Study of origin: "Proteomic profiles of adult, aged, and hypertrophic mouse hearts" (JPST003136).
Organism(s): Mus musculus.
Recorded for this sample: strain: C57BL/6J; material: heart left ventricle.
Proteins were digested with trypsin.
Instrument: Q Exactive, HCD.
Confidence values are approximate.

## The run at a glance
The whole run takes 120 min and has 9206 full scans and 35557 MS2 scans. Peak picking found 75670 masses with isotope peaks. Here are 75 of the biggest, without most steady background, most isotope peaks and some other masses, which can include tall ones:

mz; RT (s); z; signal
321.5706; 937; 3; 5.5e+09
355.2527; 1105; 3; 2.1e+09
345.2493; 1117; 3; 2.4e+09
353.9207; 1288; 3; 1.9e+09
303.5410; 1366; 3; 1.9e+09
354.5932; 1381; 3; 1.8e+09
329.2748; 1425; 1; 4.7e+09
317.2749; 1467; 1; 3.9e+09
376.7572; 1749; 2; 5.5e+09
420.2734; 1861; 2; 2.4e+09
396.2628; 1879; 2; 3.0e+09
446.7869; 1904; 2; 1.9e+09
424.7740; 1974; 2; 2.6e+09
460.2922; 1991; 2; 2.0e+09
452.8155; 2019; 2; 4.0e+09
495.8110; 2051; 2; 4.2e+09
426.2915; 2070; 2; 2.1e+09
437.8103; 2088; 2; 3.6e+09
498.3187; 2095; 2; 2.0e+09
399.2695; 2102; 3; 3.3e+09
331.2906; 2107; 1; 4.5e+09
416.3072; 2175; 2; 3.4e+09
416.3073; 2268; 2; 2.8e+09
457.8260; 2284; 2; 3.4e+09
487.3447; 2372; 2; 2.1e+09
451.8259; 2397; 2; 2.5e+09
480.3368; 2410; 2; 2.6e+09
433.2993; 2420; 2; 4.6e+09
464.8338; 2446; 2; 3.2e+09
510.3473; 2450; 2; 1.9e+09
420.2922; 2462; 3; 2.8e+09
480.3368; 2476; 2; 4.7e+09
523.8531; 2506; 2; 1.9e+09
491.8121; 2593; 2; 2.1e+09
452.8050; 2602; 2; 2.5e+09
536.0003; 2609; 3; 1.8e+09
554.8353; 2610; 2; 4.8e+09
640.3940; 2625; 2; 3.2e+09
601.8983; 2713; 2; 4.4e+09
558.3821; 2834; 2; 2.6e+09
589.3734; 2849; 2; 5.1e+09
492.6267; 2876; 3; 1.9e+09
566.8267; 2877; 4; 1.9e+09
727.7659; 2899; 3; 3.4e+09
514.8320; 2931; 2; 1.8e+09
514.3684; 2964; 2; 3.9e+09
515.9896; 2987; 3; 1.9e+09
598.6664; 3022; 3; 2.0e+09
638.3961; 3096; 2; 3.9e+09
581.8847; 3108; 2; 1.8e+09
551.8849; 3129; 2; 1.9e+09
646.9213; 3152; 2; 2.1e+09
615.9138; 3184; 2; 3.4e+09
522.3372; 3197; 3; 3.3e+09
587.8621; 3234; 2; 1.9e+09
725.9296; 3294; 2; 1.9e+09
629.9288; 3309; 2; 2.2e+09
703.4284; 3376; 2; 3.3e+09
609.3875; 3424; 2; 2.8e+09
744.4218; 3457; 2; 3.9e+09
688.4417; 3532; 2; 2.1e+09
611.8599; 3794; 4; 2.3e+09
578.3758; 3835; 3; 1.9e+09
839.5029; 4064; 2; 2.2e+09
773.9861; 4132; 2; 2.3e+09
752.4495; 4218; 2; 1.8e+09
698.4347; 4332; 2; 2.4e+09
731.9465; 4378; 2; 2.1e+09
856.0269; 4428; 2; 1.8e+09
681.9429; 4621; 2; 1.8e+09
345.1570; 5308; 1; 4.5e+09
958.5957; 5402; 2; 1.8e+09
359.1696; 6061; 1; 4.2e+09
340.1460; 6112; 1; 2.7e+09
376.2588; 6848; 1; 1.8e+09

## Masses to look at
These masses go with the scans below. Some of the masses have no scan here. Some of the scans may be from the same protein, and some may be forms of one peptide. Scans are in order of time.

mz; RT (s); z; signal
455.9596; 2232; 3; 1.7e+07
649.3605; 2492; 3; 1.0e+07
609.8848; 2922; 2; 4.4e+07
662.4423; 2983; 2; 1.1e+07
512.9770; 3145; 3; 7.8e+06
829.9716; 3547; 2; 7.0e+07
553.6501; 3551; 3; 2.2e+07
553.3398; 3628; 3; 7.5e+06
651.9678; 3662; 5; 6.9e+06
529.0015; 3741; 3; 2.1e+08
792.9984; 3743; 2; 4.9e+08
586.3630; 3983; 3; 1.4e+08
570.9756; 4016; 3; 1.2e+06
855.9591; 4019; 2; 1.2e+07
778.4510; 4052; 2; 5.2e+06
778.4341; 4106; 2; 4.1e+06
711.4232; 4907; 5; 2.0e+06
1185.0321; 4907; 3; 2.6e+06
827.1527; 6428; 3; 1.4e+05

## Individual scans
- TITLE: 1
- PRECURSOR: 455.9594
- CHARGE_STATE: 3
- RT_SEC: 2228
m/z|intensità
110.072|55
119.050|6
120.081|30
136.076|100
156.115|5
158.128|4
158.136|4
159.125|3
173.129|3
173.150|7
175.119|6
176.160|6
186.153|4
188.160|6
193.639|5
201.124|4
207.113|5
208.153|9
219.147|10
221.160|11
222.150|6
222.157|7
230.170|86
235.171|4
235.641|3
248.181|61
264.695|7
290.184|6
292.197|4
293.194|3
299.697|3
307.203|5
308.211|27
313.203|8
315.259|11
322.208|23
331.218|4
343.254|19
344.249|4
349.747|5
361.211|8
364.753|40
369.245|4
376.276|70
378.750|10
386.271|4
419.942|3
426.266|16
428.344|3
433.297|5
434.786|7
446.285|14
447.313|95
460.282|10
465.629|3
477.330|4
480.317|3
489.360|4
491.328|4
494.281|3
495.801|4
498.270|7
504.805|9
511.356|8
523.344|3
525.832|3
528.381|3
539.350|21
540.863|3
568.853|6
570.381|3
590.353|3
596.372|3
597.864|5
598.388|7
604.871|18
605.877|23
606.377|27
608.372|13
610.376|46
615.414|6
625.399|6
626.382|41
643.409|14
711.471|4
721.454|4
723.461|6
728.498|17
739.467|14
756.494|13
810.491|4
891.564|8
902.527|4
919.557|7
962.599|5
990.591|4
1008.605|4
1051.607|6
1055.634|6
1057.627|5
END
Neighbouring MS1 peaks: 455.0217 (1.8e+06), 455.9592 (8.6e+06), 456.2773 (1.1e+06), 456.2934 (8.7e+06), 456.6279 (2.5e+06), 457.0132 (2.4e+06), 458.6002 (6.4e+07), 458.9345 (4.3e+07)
Peak annotations: 376.276 = y1 +K[TMT6plex] | 447.313 = y2 +A | 610.376 = y3 +Y | 723.461 = y4 +L | 810.491 = y5 +S | 386.271 = b1 +[TMT6plex]-R | 193.639 = b1(2+) | 222.150 = b2(2+) +G | 643.409 = b4 +LS | 322.208 = b4(2+) | 756.494 = b5 +L | 378.750 = b5(2+) | 919.557 = b6 +Y | 460.282 = b6(2+) | 990.591 = b7 +A | 495.801 = b7(2+) | 426.266 = b2-NH3 | 539.350 = b3-NH3 | 625.399 = b4-H2O | 626.382 = b4-NH3 | 313.203 = b4-H2O(2+) | 739.467 = b5-NH3 | 902.527 = b6-NH3 | 528.381 = a3 | 615.414 = a4 | 728.498 = a5 | 891.564 = a6 | 962.599 = a7 | 173.129 = internal LS-CO | 201.124 = internal LS | 136.076 = imm(Y) | 230.170 = intact tag
Top candidate: [TMT6plex]-RGLSLYAK[TMT6plex]
Match probability: 0.99

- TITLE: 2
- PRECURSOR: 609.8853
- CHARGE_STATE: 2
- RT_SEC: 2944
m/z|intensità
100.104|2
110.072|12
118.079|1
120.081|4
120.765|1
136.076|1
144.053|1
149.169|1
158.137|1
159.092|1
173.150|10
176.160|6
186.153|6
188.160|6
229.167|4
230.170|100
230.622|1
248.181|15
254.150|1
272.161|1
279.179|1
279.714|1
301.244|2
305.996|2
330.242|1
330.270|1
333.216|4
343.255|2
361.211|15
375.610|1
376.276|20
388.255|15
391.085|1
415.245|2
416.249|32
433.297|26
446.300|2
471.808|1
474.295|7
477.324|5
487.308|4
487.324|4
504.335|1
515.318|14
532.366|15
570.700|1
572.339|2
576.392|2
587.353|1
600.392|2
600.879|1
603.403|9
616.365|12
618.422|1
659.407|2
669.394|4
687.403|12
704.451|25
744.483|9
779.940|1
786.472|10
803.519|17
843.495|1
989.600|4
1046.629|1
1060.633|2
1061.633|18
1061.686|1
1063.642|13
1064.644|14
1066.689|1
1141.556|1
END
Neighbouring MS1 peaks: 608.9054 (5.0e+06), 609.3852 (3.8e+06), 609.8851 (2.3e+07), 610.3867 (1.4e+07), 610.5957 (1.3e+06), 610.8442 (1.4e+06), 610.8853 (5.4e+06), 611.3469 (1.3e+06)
Peak annotations: 376.276 = y1 +K[TMT6plex] | 433.297 = y2 +G | 532.366 = y3 +V | 603.403 = y4 +A | 704.451 = y5 +T | 803.519 = y6 +V | 416.249 = b1 +[TMT6plex]-W | 515.318 = b2 +V | 616.365 = b3 +T | 687.403 = b4 +A | 786.472 = b5 +V | 843.495 = b6 +G | 669.394 = b4-H2O | 388.255 = a1 | 487.324 = a2 | 659.407 = a4 | 600.879 = precursor-H2O(2+) | 254.150 = internal VTA-H2O | 272.161 = internal VTA | 159.092 = imm(W) | 230.170 = intact tag
Top candidate: [TMT6plex]-WVTAVGK[TMT6plex]
Match probability: 0.99

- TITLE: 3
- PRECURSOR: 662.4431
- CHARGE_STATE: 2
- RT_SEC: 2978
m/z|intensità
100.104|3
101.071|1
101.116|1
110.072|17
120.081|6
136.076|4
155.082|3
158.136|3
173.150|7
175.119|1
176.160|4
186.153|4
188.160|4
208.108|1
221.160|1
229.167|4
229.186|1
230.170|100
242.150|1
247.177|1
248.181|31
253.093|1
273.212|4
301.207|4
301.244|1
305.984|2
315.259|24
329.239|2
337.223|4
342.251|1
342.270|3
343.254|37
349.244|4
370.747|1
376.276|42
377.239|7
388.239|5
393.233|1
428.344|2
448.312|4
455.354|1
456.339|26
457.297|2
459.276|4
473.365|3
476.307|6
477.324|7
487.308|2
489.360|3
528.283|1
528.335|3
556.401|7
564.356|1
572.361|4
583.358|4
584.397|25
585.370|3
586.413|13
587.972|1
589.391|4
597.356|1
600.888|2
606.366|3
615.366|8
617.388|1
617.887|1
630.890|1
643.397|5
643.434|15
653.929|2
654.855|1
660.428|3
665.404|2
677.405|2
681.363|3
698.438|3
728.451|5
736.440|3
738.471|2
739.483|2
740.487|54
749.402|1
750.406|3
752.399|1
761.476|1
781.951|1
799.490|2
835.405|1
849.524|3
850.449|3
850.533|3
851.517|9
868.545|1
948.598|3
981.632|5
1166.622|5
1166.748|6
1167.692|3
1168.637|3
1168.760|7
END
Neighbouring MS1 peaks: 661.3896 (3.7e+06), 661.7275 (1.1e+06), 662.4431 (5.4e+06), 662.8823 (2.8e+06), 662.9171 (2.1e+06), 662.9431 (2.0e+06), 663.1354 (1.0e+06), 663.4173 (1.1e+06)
Peak annotations: 376.276 = y1 +K[TMT6plex] | 489.360 = y2 +I | 586.413 = y3 +P | 643.434 = y4 +G | 740.487 = y5 +P | 370.747 = y5(2+) | 868.545 = y6 +Q | 981.632 = y7 +I | 343.254 = b1 +[TMT6plex]-I | 456.339 = b2 +I | 584.397 = b3 +Q | 738.471 = b5 +PG | 851.517 = y6-NH3 | 315.259 = a1 | 428.344 = a2 | 556.401 = a3 | 653.929 = precursor-NH3(2+) | 155.082 = internal PG | 242.150 = internal IQ | 101.071 = imm(Q) | 230.170 = intact tag
Top candidate: [TMT6plex]-IIQPGPIK[TMT6plex]
Match probability: 0.99

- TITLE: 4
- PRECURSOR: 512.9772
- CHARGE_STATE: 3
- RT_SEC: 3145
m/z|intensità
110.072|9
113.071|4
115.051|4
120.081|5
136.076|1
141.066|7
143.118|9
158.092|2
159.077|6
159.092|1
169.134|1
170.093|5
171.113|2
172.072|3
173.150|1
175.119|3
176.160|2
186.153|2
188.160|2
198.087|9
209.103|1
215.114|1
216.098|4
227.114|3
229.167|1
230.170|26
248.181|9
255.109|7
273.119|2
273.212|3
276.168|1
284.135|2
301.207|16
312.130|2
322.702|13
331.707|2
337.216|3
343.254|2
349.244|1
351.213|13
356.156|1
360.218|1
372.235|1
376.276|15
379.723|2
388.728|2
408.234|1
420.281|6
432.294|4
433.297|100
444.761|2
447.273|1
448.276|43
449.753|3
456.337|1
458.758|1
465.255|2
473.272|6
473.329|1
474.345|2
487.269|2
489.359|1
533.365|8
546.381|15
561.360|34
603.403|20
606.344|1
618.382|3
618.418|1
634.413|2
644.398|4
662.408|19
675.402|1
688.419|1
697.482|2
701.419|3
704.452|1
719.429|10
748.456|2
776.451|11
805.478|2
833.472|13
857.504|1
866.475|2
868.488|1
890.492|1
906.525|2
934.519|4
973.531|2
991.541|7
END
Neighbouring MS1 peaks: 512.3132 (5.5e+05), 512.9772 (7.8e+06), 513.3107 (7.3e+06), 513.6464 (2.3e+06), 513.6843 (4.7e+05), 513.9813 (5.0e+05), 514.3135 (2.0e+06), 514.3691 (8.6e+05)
Peak annotations: 376.276 = y1 +K[TMT6plex] | 433.297 = y2 +G | 546.381 = y3 +L | 603.403 = y4 +G | 704.452 = y5 +T | 301.207 = b1 +[TMT6plex]-A | 448.276 = b2 +F | 561.360 = b3 +I | 662.408 = b4 +T | 719.429 = b5 +G | 776.451 = b6 +G | 833.472 = b7 +G | 934.519 = b8 +T | 991.541 = b9 +G | 372.235 = y6-H2O(2+) | 857.504 = y8-H2O | 644.398 = b4-H2O | 701.419 = b5-H2O | 973.531 = b9-H2O | 273.212 = a1 | 420.281 = a2 | 533.365 = a3 | 634.413 = a4 | 748.456 = a6 | 805.478 = a7 | 906.525 = a8 | 115.051 = internal GG | 141.066 = internal TG-H2O | 143.118 = internal GL-CO | 159.077 = internal TG | 171.113 = internal GL | 172.072 = internal GGG | 198.087 = internal TGG-H2O | 216.098 = internal TGG | 273.119 = internal TGGG | 120.081 = imm(F) | 230.170 = intact tag
Top candidate: [TMT6plex]-AFITGGGTGLGK[TMT6plex]
Match probability: 0.99

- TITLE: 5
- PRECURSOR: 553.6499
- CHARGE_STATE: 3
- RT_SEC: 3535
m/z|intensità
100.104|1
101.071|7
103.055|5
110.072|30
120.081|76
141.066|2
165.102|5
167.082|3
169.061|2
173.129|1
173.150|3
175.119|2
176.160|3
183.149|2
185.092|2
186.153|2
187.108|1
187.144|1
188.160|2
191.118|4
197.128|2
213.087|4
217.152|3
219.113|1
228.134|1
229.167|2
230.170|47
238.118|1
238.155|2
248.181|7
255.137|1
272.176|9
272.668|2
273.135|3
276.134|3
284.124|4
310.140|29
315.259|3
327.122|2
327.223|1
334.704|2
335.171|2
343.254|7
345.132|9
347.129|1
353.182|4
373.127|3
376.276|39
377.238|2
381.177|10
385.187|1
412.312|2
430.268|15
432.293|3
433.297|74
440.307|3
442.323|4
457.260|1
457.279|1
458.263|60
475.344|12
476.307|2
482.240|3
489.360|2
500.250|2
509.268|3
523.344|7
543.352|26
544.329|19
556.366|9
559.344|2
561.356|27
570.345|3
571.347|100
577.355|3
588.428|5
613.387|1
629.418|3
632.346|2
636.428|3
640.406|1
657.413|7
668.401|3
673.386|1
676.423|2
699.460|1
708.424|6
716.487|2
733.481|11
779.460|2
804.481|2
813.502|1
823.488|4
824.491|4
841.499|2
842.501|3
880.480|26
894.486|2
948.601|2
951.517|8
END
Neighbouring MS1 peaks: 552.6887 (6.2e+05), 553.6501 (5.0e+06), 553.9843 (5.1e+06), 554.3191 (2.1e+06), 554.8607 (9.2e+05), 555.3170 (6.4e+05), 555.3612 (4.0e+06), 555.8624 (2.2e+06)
Peak annotations: 376.276 = y1 +K[TMT6plex] | 433.297 = y2 +G | 217.152 = y2(2+) | 561.356 = y3 +Q | 708.424 = y4 +F | 779.460 = y5 +A | 894.486 = y6 +D | 327.223 = b1 +[TMT6plex]-P | 458.263 = b2 +M | 571.347 = b3 +L | 668.401 = b4 +P | 880.480 = b6 +PD | 951.517 = b7 +A | 544.329 = y3-NH3 | 272.668 = y3-NH3(2+) | 430.268 = a2 | 543.352 = a3 | 640.406 = a4 | 185.092 = internal PD-CO | 191.118 = internal AF-CO | 213.087 = internal PD | 219.113 = internal AF | 276.134 = internal FQ | 284.124 = internal PDA | 310.140 = internal PPD | 381.177 = internal PPDA | 101.071 = imm(Q) | 120.081 = imm(F) | 230.170 = intact tag
Top candidate: [TMT6plex]-PMLPPDAFQGK[TMT6plex]
Match probability: 0.99

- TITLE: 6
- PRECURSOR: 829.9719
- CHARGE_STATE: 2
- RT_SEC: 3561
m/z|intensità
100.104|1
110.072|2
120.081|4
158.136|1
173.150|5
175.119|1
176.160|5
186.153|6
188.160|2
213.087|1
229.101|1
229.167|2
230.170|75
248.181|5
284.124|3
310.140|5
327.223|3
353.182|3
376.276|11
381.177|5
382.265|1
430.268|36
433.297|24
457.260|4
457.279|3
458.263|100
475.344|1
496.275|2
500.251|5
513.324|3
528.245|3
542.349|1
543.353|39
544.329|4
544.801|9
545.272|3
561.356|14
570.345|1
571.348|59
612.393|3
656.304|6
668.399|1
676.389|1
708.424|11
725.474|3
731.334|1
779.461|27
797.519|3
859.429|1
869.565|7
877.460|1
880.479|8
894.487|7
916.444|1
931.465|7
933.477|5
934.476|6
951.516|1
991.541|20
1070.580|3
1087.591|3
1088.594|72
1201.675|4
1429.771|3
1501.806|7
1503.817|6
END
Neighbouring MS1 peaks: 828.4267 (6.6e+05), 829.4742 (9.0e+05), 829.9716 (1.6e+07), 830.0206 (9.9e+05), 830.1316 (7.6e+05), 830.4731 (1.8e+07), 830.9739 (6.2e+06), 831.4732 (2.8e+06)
Same neutral mass as scan 5, at another charge and at about the same time. The peaks in common include that scan's b6, b7, y1, y2, y3, y4, y5 and y6.
Peak annotations: 376.276 = y1 +K[TMT6plex] | 433.297 = y2 +G | 561.356 = y3 +Q | 708.424 = y4 +F | 779.461 = y5 +A | 894.487 = y6 +D | 991.541 = y7 +P | 496.275 = y7(2+) | 1088.594 = y8 +P | 544.801 = y8(2+) | 1201.675 = y9 +L | 327.223 = b1 +[TMT6plex]-P | 458.263 = b2 +M | 571.348 = b3 +L | 668.399 = b4 +P | 880.479 = b6 +PD | 951.516 = b7 +A | 544.329 = y3-NH3 | 877.460 = y6-NH3 | 1070.580 = y8-H2O | 430.268 = a2 | 543.353 = a3 | 213.087 = internal PD | 284.124 = internal PDA | 310.140 = internal PPD | 381.177 = internal PPDA | 528.245 = internal PPDAF | 656.304 = internal PPDAFQ | 120.081 = imm(F) | 230.170 = intact tag
Top candidate: [TMT6plex]-PMLPPDAFQGK[TMT6plex]
Match probability: 0.99

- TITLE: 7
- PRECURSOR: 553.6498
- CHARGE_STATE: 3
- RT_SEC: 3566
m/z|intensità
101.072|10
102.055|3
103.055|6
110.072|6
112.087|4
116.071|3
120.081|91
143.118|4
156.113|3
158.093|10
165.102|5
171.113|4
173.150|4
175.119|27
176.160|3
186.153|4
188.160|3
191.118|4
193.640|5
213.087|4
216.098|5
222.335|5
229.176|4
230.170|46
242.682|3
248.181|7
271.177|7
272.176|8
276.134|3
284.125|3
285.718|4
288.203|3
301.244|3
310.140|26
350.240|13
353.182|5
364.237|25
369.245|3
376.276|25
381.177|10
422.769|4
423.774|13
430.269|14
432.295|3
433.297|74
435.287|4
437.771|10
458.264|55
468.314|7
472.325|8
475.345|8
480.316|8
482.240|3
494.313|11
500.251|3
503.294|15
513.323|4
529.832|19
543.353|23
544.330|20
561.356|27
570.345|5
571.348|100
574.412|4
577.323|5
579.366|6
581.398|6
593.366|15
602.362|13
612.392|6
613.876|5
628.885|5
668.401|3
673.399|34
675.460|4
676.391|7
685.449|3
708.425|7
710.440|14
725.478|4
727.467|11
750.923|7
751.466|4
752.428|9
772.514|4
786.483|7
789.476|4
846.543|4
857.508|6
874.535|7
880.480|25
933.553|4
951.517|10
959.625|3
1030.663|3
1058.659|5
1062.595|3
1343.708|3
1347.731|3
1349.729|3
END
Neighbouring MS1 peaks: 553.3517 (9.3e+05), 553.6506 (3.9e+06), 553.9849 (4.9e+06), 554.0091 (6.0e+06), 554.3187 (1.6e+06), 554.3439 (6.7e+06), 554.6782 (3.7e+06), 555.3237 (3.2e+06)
Same precursor as scan 5. Recurring here: that scan's b3, b4, b6, b7, y1, y2, y3 and y4.
Peak annotations: 376.276 = y1 +K[TMT6plex] | 433.297 = y2 +G | 561.356 = y3 +Q | 708.425 = y4 +F | 458.264 = b2 +[TMT6plex]-PM | 571.348 = b3 +L | 668.401 = b4 +P | 880.480 = b6 +PD | 951.517 = b7 +A | 544.330 = y3-NH3 | 430.269 = a2 | 543.353 = a3 | 213.087 = internal PD | 276.134 = internal FQ | 284.125 = internal PDA | 310.140 = internal PPD | 381.177 = internal PPDA | 101.072 = imm(Q) | 120.081 = imm(F) | 230.170 = intact tag
Top candidate: [TMT6plex]-PMLPPDAFQGK[TMT6plex]
Match probability: 0.99

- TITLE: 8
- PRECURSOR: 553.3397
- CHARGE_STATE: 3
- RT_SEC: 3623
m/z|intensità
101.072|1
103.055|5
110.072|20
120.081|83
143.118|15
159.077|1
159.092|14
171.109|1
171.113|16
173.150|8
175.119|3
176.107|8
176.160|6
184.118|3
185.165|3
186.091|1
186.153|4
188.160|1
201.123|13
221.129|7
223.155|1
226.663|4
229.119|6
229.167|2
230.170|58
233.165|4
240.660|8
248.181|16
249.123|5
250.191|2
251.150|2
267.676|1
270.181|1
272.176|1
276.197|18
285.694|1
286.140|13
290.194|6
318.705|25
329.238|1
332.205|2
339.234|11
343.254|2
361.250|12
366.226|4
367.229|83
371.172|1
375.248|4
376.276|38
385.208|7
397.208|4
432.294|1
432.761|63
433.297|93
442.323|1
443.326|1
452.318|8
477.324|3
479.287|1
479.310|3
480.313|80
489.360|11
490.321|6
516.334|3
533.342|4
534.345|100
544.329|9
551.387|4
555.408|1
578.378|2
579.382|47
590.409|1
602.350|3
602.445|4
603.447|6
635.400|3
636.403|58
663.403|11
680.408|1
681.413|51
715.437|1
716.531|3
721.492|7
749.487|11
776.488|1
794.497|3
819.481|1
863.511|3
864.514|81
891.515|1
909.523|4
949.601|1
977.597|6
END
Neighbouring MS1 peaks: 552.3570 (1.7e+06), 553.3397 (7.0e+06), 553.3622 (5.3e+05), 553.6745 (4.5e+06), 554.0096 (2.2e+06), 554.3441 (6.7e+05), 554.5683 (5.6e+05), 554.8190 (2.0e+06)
Peak annotations: 376.276 = y1 +K[TMT6plex] | 433.297 = y2 +G | 534.345 = y3 +T | 267.676 = y3(2+) | 681.413 = y4 +F | 794.497 = y5 +I | 909.523 = y6 +D | 367.229 = b1 +[TMT6plex]-H | 184.118 = b1(2+) | 480.313 = b2 +L | 240.660 = b2(2+) | 579.382 = b3 +V | 290.194 = b3(2+) | 636.403 = b4 +G | 318.705 = b4(2+) | 749.487 = b5 +I | 375.248 = b5(2+) | 864.514 = b6 +D | 432.761 = b6(2+) | 977.597 = b7 +I | 516.334 = y3-H2O | 663.403 = y4-H2O | 332.205 = y4-H2O(2+) | 776.488 = y5-H2O | 891.515 = y6-H2O | 339.234 = a1 | 452.318 = a2 | 551.387 = a3 | 721.492 = a5 | 949.601 = a7 | 143.118 = internal GI-CO | 159.077 = internal TG | 171.113 = internal GI | 201.123 = internal ID-CO | 221.129 = internal FT-CO | 229.119 = internal ID | 249.123 = internal FT | 270.181 = internal LVG | 286.140 = internal GID | 385.208 = internal VGID | 110.072 = imm(H) | 120.081 = imm(F) | 230.170 = intact tag
Top candidate: [TMT6plex]-HLVGIDIFTGK[TMT6plex]
Match probability: 0.99

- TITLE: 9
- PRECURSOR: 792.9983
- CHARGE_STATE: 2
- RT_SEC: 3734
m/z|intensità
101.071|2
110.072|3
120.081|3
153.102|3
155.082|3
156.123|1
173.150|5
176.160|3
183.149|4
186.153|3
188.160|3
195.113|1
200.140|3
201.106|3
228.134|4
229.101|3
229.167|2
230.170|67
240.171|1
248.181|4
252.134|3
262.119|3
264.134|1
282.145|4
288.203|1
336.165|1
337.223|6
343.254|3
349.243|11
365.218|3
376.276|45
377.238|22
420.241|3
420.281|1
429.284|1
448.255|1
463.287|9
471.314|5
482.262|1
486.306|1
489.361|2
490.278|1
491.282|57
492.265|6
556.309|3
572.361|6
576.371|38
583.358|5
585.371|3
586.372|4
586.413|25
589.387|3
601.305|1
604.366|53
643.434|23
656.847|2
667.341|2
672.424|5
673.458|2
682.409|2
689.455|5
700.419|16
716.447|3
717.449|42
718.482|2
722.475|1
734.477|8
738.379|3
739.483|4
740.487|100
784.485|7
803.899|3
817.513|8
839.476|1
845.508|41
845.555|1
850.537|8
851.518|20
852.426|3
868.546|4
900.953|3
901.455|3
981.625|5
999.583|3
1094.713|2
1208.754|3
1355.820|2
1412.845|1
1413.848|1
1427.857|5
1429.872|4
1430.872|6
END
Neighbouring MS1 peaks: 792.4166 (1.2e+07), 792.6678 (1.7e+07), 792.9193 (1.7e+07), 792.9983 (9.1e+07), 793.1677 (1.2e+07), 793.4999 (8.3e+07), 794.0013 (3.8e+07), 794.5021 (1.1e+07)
Against scan 3, the neutral mass is about 261.11 Da heavier. Recurring here: that scan's y1, y2, y3, y4, y5, y6 and y7. Shifted by that mass: that scan's b1 to 604.366 (b3 here), b2 to 717.449 (b4 here), b3 to 845.508 (b5 here), b5 to 999.583 (b7 here).
Peak annotations: 376.276 = y1 +K[TMT6plex] | 489.361 = y2 +I | 586.413 = y3 +P | 643.434 = y4 +G | 740.487 = y5 +P | 868.546 = y6 +Q | 981.625 = y7 +I | 1094.713 = y8 +I | 1208.754 = y9 +N | 377.238 = b1 +[TMT6plex]-F | 491.282 = b2 +N | 604.366 = b3 +I | 717.449 = b4 +I | 845.508 = b5 +Q | 999.583 = b7 +PG | 851.518 = y6-NH3 | 700.419 = b4-NH3 | 349.243 = a1 | 463.287 = a2 | 576.371 = a3 | 689.455 = a4 | 817.513 = a5 | 784.485 = precursor-NH3(2+) | 155.082 = internal PG | 200.140 = internal NI-CO | 228.134 = internal NI | 252.134 = internal PGP | 365.218 = internal PGPI | 101.071 = imm(Q) | 120.081 = imm(F) | 230.170 = intact tag
Top candidate: [TMT6plex]-FNIIQPGPIK[TMT6plex]
Match probability: 0.99

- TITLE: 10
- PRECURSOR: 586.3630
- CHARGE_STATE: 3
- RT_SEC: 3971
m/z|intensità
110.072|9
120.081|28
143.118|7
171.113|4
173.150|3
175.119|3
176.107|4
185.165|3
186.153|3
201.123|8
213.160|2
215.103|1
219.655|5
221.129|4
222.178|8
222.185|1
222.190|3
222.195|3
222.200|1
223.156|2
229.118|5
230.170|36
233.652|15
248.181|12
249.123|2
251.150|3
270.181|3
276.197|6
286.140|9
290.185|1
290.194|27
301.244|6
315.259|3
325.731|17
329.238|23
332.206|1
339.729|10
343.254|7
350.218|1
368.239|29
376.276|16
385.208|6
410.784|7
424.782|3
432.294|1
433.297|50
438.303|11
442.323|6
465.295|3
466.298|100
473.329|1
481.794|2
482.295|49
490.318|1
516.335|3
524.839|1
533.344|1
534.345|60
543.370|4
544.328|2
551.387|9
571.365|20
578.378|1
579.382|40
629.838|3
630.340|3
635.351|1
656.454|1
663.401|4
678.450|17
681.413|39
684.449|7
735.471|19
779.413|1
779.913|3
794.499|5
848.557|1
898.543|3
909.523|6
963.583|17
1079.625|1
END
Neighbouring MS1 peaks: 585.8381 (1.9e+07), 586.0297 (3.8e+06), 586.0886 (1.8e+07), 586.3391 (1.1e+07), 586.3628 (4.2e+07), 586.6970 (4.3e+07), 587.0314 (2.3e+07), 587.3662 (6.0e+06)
Against scan 8, this peptide measures about 99.07 Da heavier. Recurring here: scan 8's y1, y2, y3, y4, y5 and y6. Moved by the same mass, divided by the ion's charge: scan 8's b1 to 466.298 (b2 here), b1(2+) to 233.652 (b2(2+) here), b2 to 579.382 (b3 here), b2(2+) to 290.194 (b3(2+) here), b3 to 678.450 (b4 here).
Peak annotations: 376.276 = y1 +K[TMT6plex] | 433.297 = y2 +G | 534.345 = y3 +T | 681.413 = y4 +F | 794.499 = y5 +I | 909.523 = y6 +D | 1079.625 = y8 +GI | 329.238 = b1 +[TMT6plex]-V | 466.298 = b2 +H | 233.652 = b2(2+) | 579.382 = b3 +L | 290.194 = b3(2+) | 678.450 = b4 +V | 339.729 = b4(2+) | 735.471 = b5 +G | 368.239 = b5(2+) | 848.557 = b6 +I | 424.782 = b6(2+) | 963.583 = b7 +D | 482.295 = b7(2+) | 516.335 = y3-H2O | 663.401 = y4-H2O | 332.206 = y4-H2O(2+) | 301.244 = a1 | 438.303 = a2 | 551.387 = a3 | 143.118 = internal GI-CO | 171.113 = internal GI | 185.165 = internal LV-CO | 201.123 = internal ID-CO | 213.160 = internal LV | 221.129 = internal FT-CO | 223.156 = internal HL-CO | 229.118 = internal ID | 249.123 = internal FT | 251.150 = internal HL | 270.181 = internal LVG | 286.140 = internal GID | 350.218 = internal HLV | 385.208 = internal VGID | 110.072 = imm(H) | 120.081 = imm(F) | 230.170 = intact tag
Top candidate: [TMT6plex]-VHLVGIDIFTGK[TMT6plex]
Match probability: 0.99

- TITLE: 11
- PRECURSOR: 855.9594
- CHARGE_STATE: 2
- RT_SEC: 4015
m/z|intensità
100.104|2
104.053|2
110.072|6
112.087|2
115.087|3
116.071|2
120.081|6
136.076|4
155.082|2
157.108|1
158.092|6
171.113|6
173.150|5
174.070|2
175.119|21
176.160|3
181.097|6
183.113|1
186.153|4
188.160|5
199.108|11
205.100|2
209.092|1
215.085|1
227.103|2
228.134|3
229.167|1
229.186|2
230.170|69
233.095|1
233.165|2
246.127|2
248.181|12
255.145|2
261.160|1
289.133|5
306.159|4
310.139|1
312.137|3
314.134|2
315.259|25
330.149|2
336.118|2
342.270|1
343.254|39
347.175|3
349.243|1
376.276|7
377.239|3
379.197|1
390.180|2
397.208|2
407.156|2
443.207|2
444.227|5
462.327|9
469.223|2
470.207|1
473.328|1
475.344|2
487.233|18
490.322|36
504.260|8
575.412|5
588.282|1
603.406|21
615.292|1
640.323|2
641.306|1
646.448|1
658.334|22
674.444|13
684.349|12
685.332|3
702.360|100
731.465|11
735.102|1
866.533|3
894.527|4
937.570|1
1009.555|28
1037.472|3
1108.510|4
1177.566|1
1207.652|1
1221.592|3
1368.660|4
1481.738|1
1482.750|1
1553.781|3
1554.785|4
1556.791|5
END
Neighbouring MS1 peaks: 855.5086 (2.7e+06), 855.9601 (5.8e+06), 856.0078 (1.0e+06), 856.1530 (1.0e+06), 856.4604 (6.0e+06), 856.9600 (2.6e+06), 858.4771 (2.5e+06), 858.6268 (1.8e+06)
Peak annotations: 175.119 = y1 +R | 306.159 = y2 +M | 504.260 = y4 +PT | 702.360 = y6 +PT | 1037.472 = y9 +GYD | 1108.510 = y10 +A | 1221.592 = y11 +L | 1368.660 = y12 +F | 343.254 = b1 +[TMT6plex]-L | 490.322 = b2 +F | 603.406 = b3 +L | 674.444 = b4 +A | 731.465 = b5 +G | 894.527 = b6 +Y | 1009.555 = b7 +D | 1207.652 = b9 +PT | 157.108 = y1-H2O | 158.092 = y1-NH3 | 289.133 = y2-NH3 | 390.180 = y3-NH3 | 487.233 = y4-NH3 | 588.282 = y5-NH3 | 684.349 = y6-H2O | 685.332 = y6-NH3 | 315.259 = a1 | 462.327 = a2 | 575.412 = a3 | 646.448 = a4 | 866.533 = a6 | 171.113 = internal PT-CO | 181.097 = internal PT-H2O | 199.108 = internal PT | 205.100 = internal TM-CO | 215.085 = internal TM-H2O | 233.095 = internal TM | 233.165 = internal FL-CO | 261.160 = internal FL | 312.137 = internal PTM-H2O | 314.134 = internal DPT | 330.149 = internal PTM | 336.118 = internal GYD | 397.208 = internal PTPT | 407.156 = internal AGYD | 104.053 = imm(M) | 112.087 = imm(R-NH3) | 120.081 = imm(F) | 136.076 = imm(Y) | 230.170 = intact tag
Top candidate: [TMT6plex]-LFLAGYDPTPTMR
Match probability: 0.99

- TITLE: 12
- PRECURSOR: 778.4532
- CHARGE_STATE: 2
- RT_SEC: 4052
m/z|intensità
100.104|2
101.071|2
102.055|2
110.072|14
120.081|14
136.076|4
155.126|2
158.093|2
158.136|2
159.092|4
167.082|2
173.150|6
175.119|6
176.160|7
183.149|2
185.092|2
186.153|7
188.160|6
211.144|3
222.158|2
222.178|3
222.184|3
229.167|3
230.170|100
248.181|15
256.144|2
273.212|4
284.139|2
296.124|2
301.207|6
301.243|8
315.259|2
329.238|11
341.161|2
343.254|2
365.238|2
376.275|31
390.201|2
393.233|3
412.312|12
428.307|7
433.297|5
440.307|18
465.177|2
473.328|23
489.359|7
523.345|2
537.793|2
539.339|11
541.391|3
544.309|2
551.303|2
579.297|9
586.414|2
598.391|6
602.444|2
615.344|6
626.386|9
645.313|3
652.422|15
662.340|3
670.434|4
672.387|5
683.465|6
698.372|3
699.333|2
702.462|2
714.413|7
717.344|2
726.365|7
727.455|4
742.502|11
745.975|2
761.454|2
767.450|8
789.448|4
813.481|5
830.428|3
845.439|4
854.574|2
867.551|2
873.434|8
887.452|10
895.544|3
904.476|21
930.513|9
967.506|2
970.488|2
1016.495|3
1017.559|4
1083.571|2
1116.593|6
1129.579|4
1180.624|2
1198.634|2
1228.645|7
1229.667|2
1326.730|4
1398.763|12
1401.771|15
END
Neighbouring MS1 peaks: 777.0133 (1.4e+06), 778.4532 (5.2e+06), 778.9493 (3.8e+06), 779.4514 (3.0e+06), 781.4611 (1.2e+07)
Peak annotations: 376.275 = y1 +K[TMT6plex] | 473.328 = y2 +P | 586.414 = y3 +L | 683.465 = y4 +P | 393.233 = b1 +[TMT6plex]-Y | 579.297 = b3 +GE | 726.365 = b4 +F | 873.434 = b5 +F | 970.488 = b6 +P | 1083.571 = b7 +L | 1180.624 = b8 +P | 365.238 = a1 | 551.303 = a3 | 698.372 = a4 | 845.439 = a5 | 102.055 = imm(E) | 120.081 = imm(F) | 136.076 = imm(Y) | 230.170 = intact tag
Top candidate: [TMT6plex]-YGEFFPLPK[TMT6plex]
Match probability: 0.95
Apparently also in the isolation window: [TMT6plex]-PLWYDIYK[TMT6plex] [z=2] - 440.307 = b2 | 539.339 = y2 | 626.386 = b3 | 652.422 = y3 | 767.450 = y4 | 789.448 = b4 | 904.476 = b5 | 930.513 = y5 | 1017.559 = b6 | 1116.593 = y6

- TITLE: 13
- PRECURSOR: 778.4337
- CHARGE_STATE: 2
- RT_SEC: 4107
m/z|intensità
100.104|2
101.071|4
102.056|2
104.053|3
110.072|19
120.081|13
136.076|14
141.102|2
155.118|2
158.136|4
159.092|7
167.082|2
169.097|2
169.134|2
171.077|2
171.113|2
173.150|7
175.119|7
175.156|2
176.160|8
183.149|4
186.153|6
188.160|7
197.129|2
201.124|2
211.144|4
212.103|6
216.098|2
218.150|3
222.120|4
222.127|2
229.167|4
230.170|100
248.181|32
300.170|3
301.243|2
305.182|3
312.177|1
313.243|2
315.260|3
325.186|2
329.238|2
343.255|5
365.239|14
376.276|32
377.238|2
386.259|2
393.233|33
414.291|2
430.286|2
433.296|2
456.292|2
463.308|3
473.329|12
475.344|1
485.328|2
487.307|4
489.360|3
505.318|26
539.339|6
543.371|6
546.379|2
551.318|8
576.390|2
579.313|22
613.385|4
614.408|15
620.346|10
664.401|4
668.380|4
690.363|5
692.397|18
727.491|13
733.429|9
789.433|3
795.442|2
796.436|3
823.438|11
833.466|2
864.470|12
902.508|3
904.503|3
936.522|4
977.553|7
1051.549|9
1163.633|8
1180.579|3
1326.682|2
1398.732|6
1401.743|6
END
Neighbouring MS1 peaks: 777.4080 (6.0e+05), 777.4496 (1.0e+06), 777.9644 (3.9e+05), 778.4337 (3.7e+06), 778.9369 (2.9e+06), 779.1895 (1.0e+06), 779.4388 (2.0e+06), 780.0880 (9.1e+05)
Peak annotations: 376.276 = y1 +K[TMT6plex] | 505.318 = y2 +E | 620.346 = y3 +D | 733.429 = y4 +L | 864.470 = y5 +M | 977.553 = y6 +L | 1163.633 = y7 +W | 393.233 = b1 +[TMT6plex]-Y | 579.313 = b2 +W | 692.397 = b3 +L | 823.438 = b4 +M | 936.522 = b5 +L | 1051.549 = b6 +D | 487.307 = y2-H2O | 365.239 = a1 | 551.318 = a2 | 664.401 = a3 | 795.442 = a4 | 102.056 = imm(E) | 104.053 = imm(M) | 136.076 = imm(Y) | 159.092 = imm(W) | 230.170 = intact tag
Top candidate: [TMT6plex]-YWLMLDEK[TMT6plex]
Match probability: 0.99

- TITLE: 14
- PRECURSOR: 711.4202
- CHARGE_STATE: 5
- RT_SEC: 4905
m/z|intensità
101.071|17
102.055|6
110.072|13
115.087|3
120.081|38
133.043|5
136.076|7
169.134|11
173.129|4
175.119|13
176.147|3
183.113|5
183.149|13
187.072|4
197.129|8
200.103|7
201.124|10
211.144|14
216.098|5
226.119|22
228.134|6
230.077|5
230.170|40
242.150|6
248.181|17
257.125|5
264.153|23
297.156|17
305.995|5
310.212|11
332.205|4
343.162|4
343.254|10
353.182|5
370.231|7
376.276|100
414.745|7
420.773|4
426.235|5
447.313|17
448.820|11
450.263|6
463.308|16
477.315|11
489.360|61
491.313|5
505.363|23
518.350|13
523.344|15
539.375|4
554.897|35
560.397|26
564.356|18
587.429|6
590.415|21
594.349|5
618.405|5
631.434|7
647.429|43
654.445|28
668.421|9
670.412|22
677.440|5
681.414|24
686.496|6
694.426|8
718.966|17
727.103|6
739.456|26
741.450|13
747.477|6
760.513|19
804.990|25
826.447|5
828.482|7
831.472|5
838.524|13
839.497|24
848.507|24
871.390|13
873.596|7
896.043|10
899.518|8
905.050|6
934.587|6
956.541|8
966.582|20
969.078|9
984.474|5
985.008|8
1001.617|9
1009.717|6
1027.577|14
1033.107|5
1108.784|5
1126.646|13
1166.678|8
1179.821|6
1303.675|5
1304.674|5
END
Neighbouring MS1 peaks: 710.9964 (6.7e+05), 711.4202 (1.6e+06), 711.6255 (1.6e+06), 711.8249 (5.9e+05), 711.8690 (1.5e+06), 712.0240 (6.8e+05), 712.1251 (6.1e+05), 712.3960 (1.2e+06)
Peak annotations: 376.276 = y1 +K[TMT6plex] | 489.360 = y2 +L | 560.397 = y3 +A | 647.429 = y4 +S | 760.513 = y5 +I | 873.596 = y6 +I | 587.429 = b1 +[TMT6plex]-K[TMT6plex] | 686.496 = b2 +V | 448.820 = b4(2+) +PI | 1009.717 = b5 +L | 505.363 = b5(2+) | 1108.784 = b6 +V | 554.897 = b6(2+) | 1179.821 = b7 +A | 590.415 = b7(2+) | 654.445 = b8(2+) +Q | 718.966 = b9(2+) +E | 747.477 = b10(2+) +G | 804.990 = b11(2+) +D | 848.507 = b12(2+) +S | 905.050 = b13(2+) +L | 969.078 = b14(2+) +Q | 1033.107 = b15(2+) +Q | 839.497 = b12-H2O(2+) | 896.043 = b13-H2O(2+) | 169.134 = internal VP-CO | 173.129 = internal SL-CO | 183.113 = internal SL-H2O | 183.149 = internal PI-CO | 187.072 = internal EG | 197.129 = internal VP | 200.103 = internal AQ | 201.124 = internal SL | 211.144 = internal PI | 228.134 = internal LN | 230.077 = internal ND | 242.150 = internal LQ | 257.125 = internal QQ | 310.212 = internal VPI | 343.162 = internal LND | 101.071 = imm(Q) | 102.055 = imm(E) | 230.170 = intact tag
Top candidate: [TMT6plex]-K[TMT6plex]VPILVAQEGDSLQQLNDSSVIISALK[TMT6plex]
Match probability: 0.99

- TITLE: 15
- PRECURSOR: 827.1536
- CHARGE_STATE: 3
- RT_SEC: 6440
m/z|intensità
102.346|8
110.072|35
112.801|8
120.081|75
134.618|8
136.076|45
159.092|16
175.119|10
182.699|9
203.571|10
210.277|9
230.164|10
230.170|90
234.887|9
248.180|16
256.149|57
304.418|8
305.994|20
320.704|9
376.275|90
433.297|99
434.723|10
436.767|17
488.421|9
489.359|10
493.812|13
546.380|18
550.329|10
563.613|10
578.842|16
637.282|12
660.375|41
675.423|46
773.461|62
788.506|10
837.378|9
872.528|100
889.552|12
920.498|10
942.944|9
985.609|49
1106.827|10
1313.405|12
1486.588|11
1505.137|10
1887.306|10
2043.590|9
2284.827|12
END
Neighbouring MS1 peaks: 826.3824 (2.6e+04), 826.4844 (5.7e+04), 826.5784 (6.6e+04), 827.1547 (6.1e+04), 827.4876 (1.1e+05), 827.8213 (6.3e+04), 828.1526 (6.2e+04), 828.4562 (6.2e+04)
Peak annotations: 376.275 = y1 +K[TMT6plex] | 433.297 = y2 +G | 546.380 = y3 +I | 675.423 = y4 +E | 788.506 = y5 +L | 889.552 = y6 +T | 660.375 = b4 | 773.461 = b5 +I | 872.528 = b6 +V | 985.609 = b7 +L | 436.767 = y6-NH3(2+) | 136.076 = imm(Y) | 230.170 = intact tag
Top candidate: [TMT6plex]-TITDIVLNGTAYVTLEIGK[TMT6plex]
Match probability: 0.99

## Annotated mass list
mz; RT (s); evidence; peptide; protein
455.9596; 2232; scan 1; [TMT6plex]-RGLSLYAK[TMT6plex]; Orm1
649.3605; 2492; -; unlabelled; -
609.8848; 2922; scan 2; [TMT6plex]-WVTAVGK[TMT6plex]; Ptges2
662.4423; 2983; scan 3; [TMT6plex]-IIQPGPIK[TMT6plex]; Decr1
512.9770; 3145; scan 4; [TMT6plex]-AFITGGGTGLGK[TMT6plex]; Decr1
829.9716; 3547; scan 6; [TMT6plex]-PMLPPDAFQGK[TMT6plex]; Decr1
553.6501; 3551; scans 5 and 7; [TMT6plex]-PMLPPDAFQGK[TMT6plex]; Decr1
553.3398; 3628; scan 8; [TMT6plex]-HLVGIDIFTGK[TMT6plex]; Eif5a (or a close relative)
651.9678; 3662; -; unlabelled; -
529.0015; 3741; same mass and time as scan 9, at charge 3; [TMT6plex]-FNIIQPGPIK[TMT6plex]; Decr1
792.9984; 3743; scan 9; [TMT6plex]-FNIIQPGPIK[TMT6plex]; Decr1
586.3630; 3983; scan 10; [TMT6plex]-VHLVGIDIFTGK[TMT6plex]; Eif5a (or a close relative)
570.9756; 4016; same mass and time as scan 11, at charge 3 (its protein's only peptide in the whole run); [TMT6plex]-LFLAGYDPTPTMR; Vps26a (rests on one peptide)
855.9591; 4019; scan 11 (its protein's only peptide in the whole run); [TMT6plex]-LFLAGYDPTPTMR; Vps26a (rests on one peptide)
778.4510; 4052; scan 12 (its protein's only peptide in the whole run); [TMT6plex]-YGEFFPLPK[TMT6plex]; Wars2 (rests on one peptide)
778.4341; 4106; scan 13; [TMT6plex]-YWLMLDEK[TMT6plex]; Ptges2
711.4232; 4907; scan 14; [TMT6plex]-K[TMT6plex]VPILVAQEGDSLQQLNDSSVIISALK[TMT6plex]; Ptges2
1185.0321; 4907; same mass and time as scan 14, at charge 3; [TMT6plex]-K[TMT6plex]VPILVAQEGDSLQQLNDSSVIISALK[TMT6plex]; Ptges2
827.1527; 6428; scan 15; [TMT6plex]-TITDIVLNGTAYVTLEIGK[TMT6plex]; Decr1

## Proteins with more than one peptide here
- Scans 2, 13 and 14: 3 peptides of Prostaglandin E synthase 2 (Ptges2, Q8BWM0). These scans cover residues 146-172, 208-215 and 313-319 of its 384 residues.
- Scans 3, 4, 5, 6, 7, 9 and 15: 5 peptides of 2,4-dienoyl-CoA reductase [(3E)-enoyl-CoA-producing], mitochondrial (Decr1, Q9CQ62). These scans cover residues 50-60, 62-73, 163-181 and 235-244 of its 335 residues.
- Scans 8 and 10: 2 peptides of Eukaryotic translation initiation factor 5A-1 (Eif5a, P63242). These scans cover residues 56-67 of its 154 residues. Each could also come from a close relative.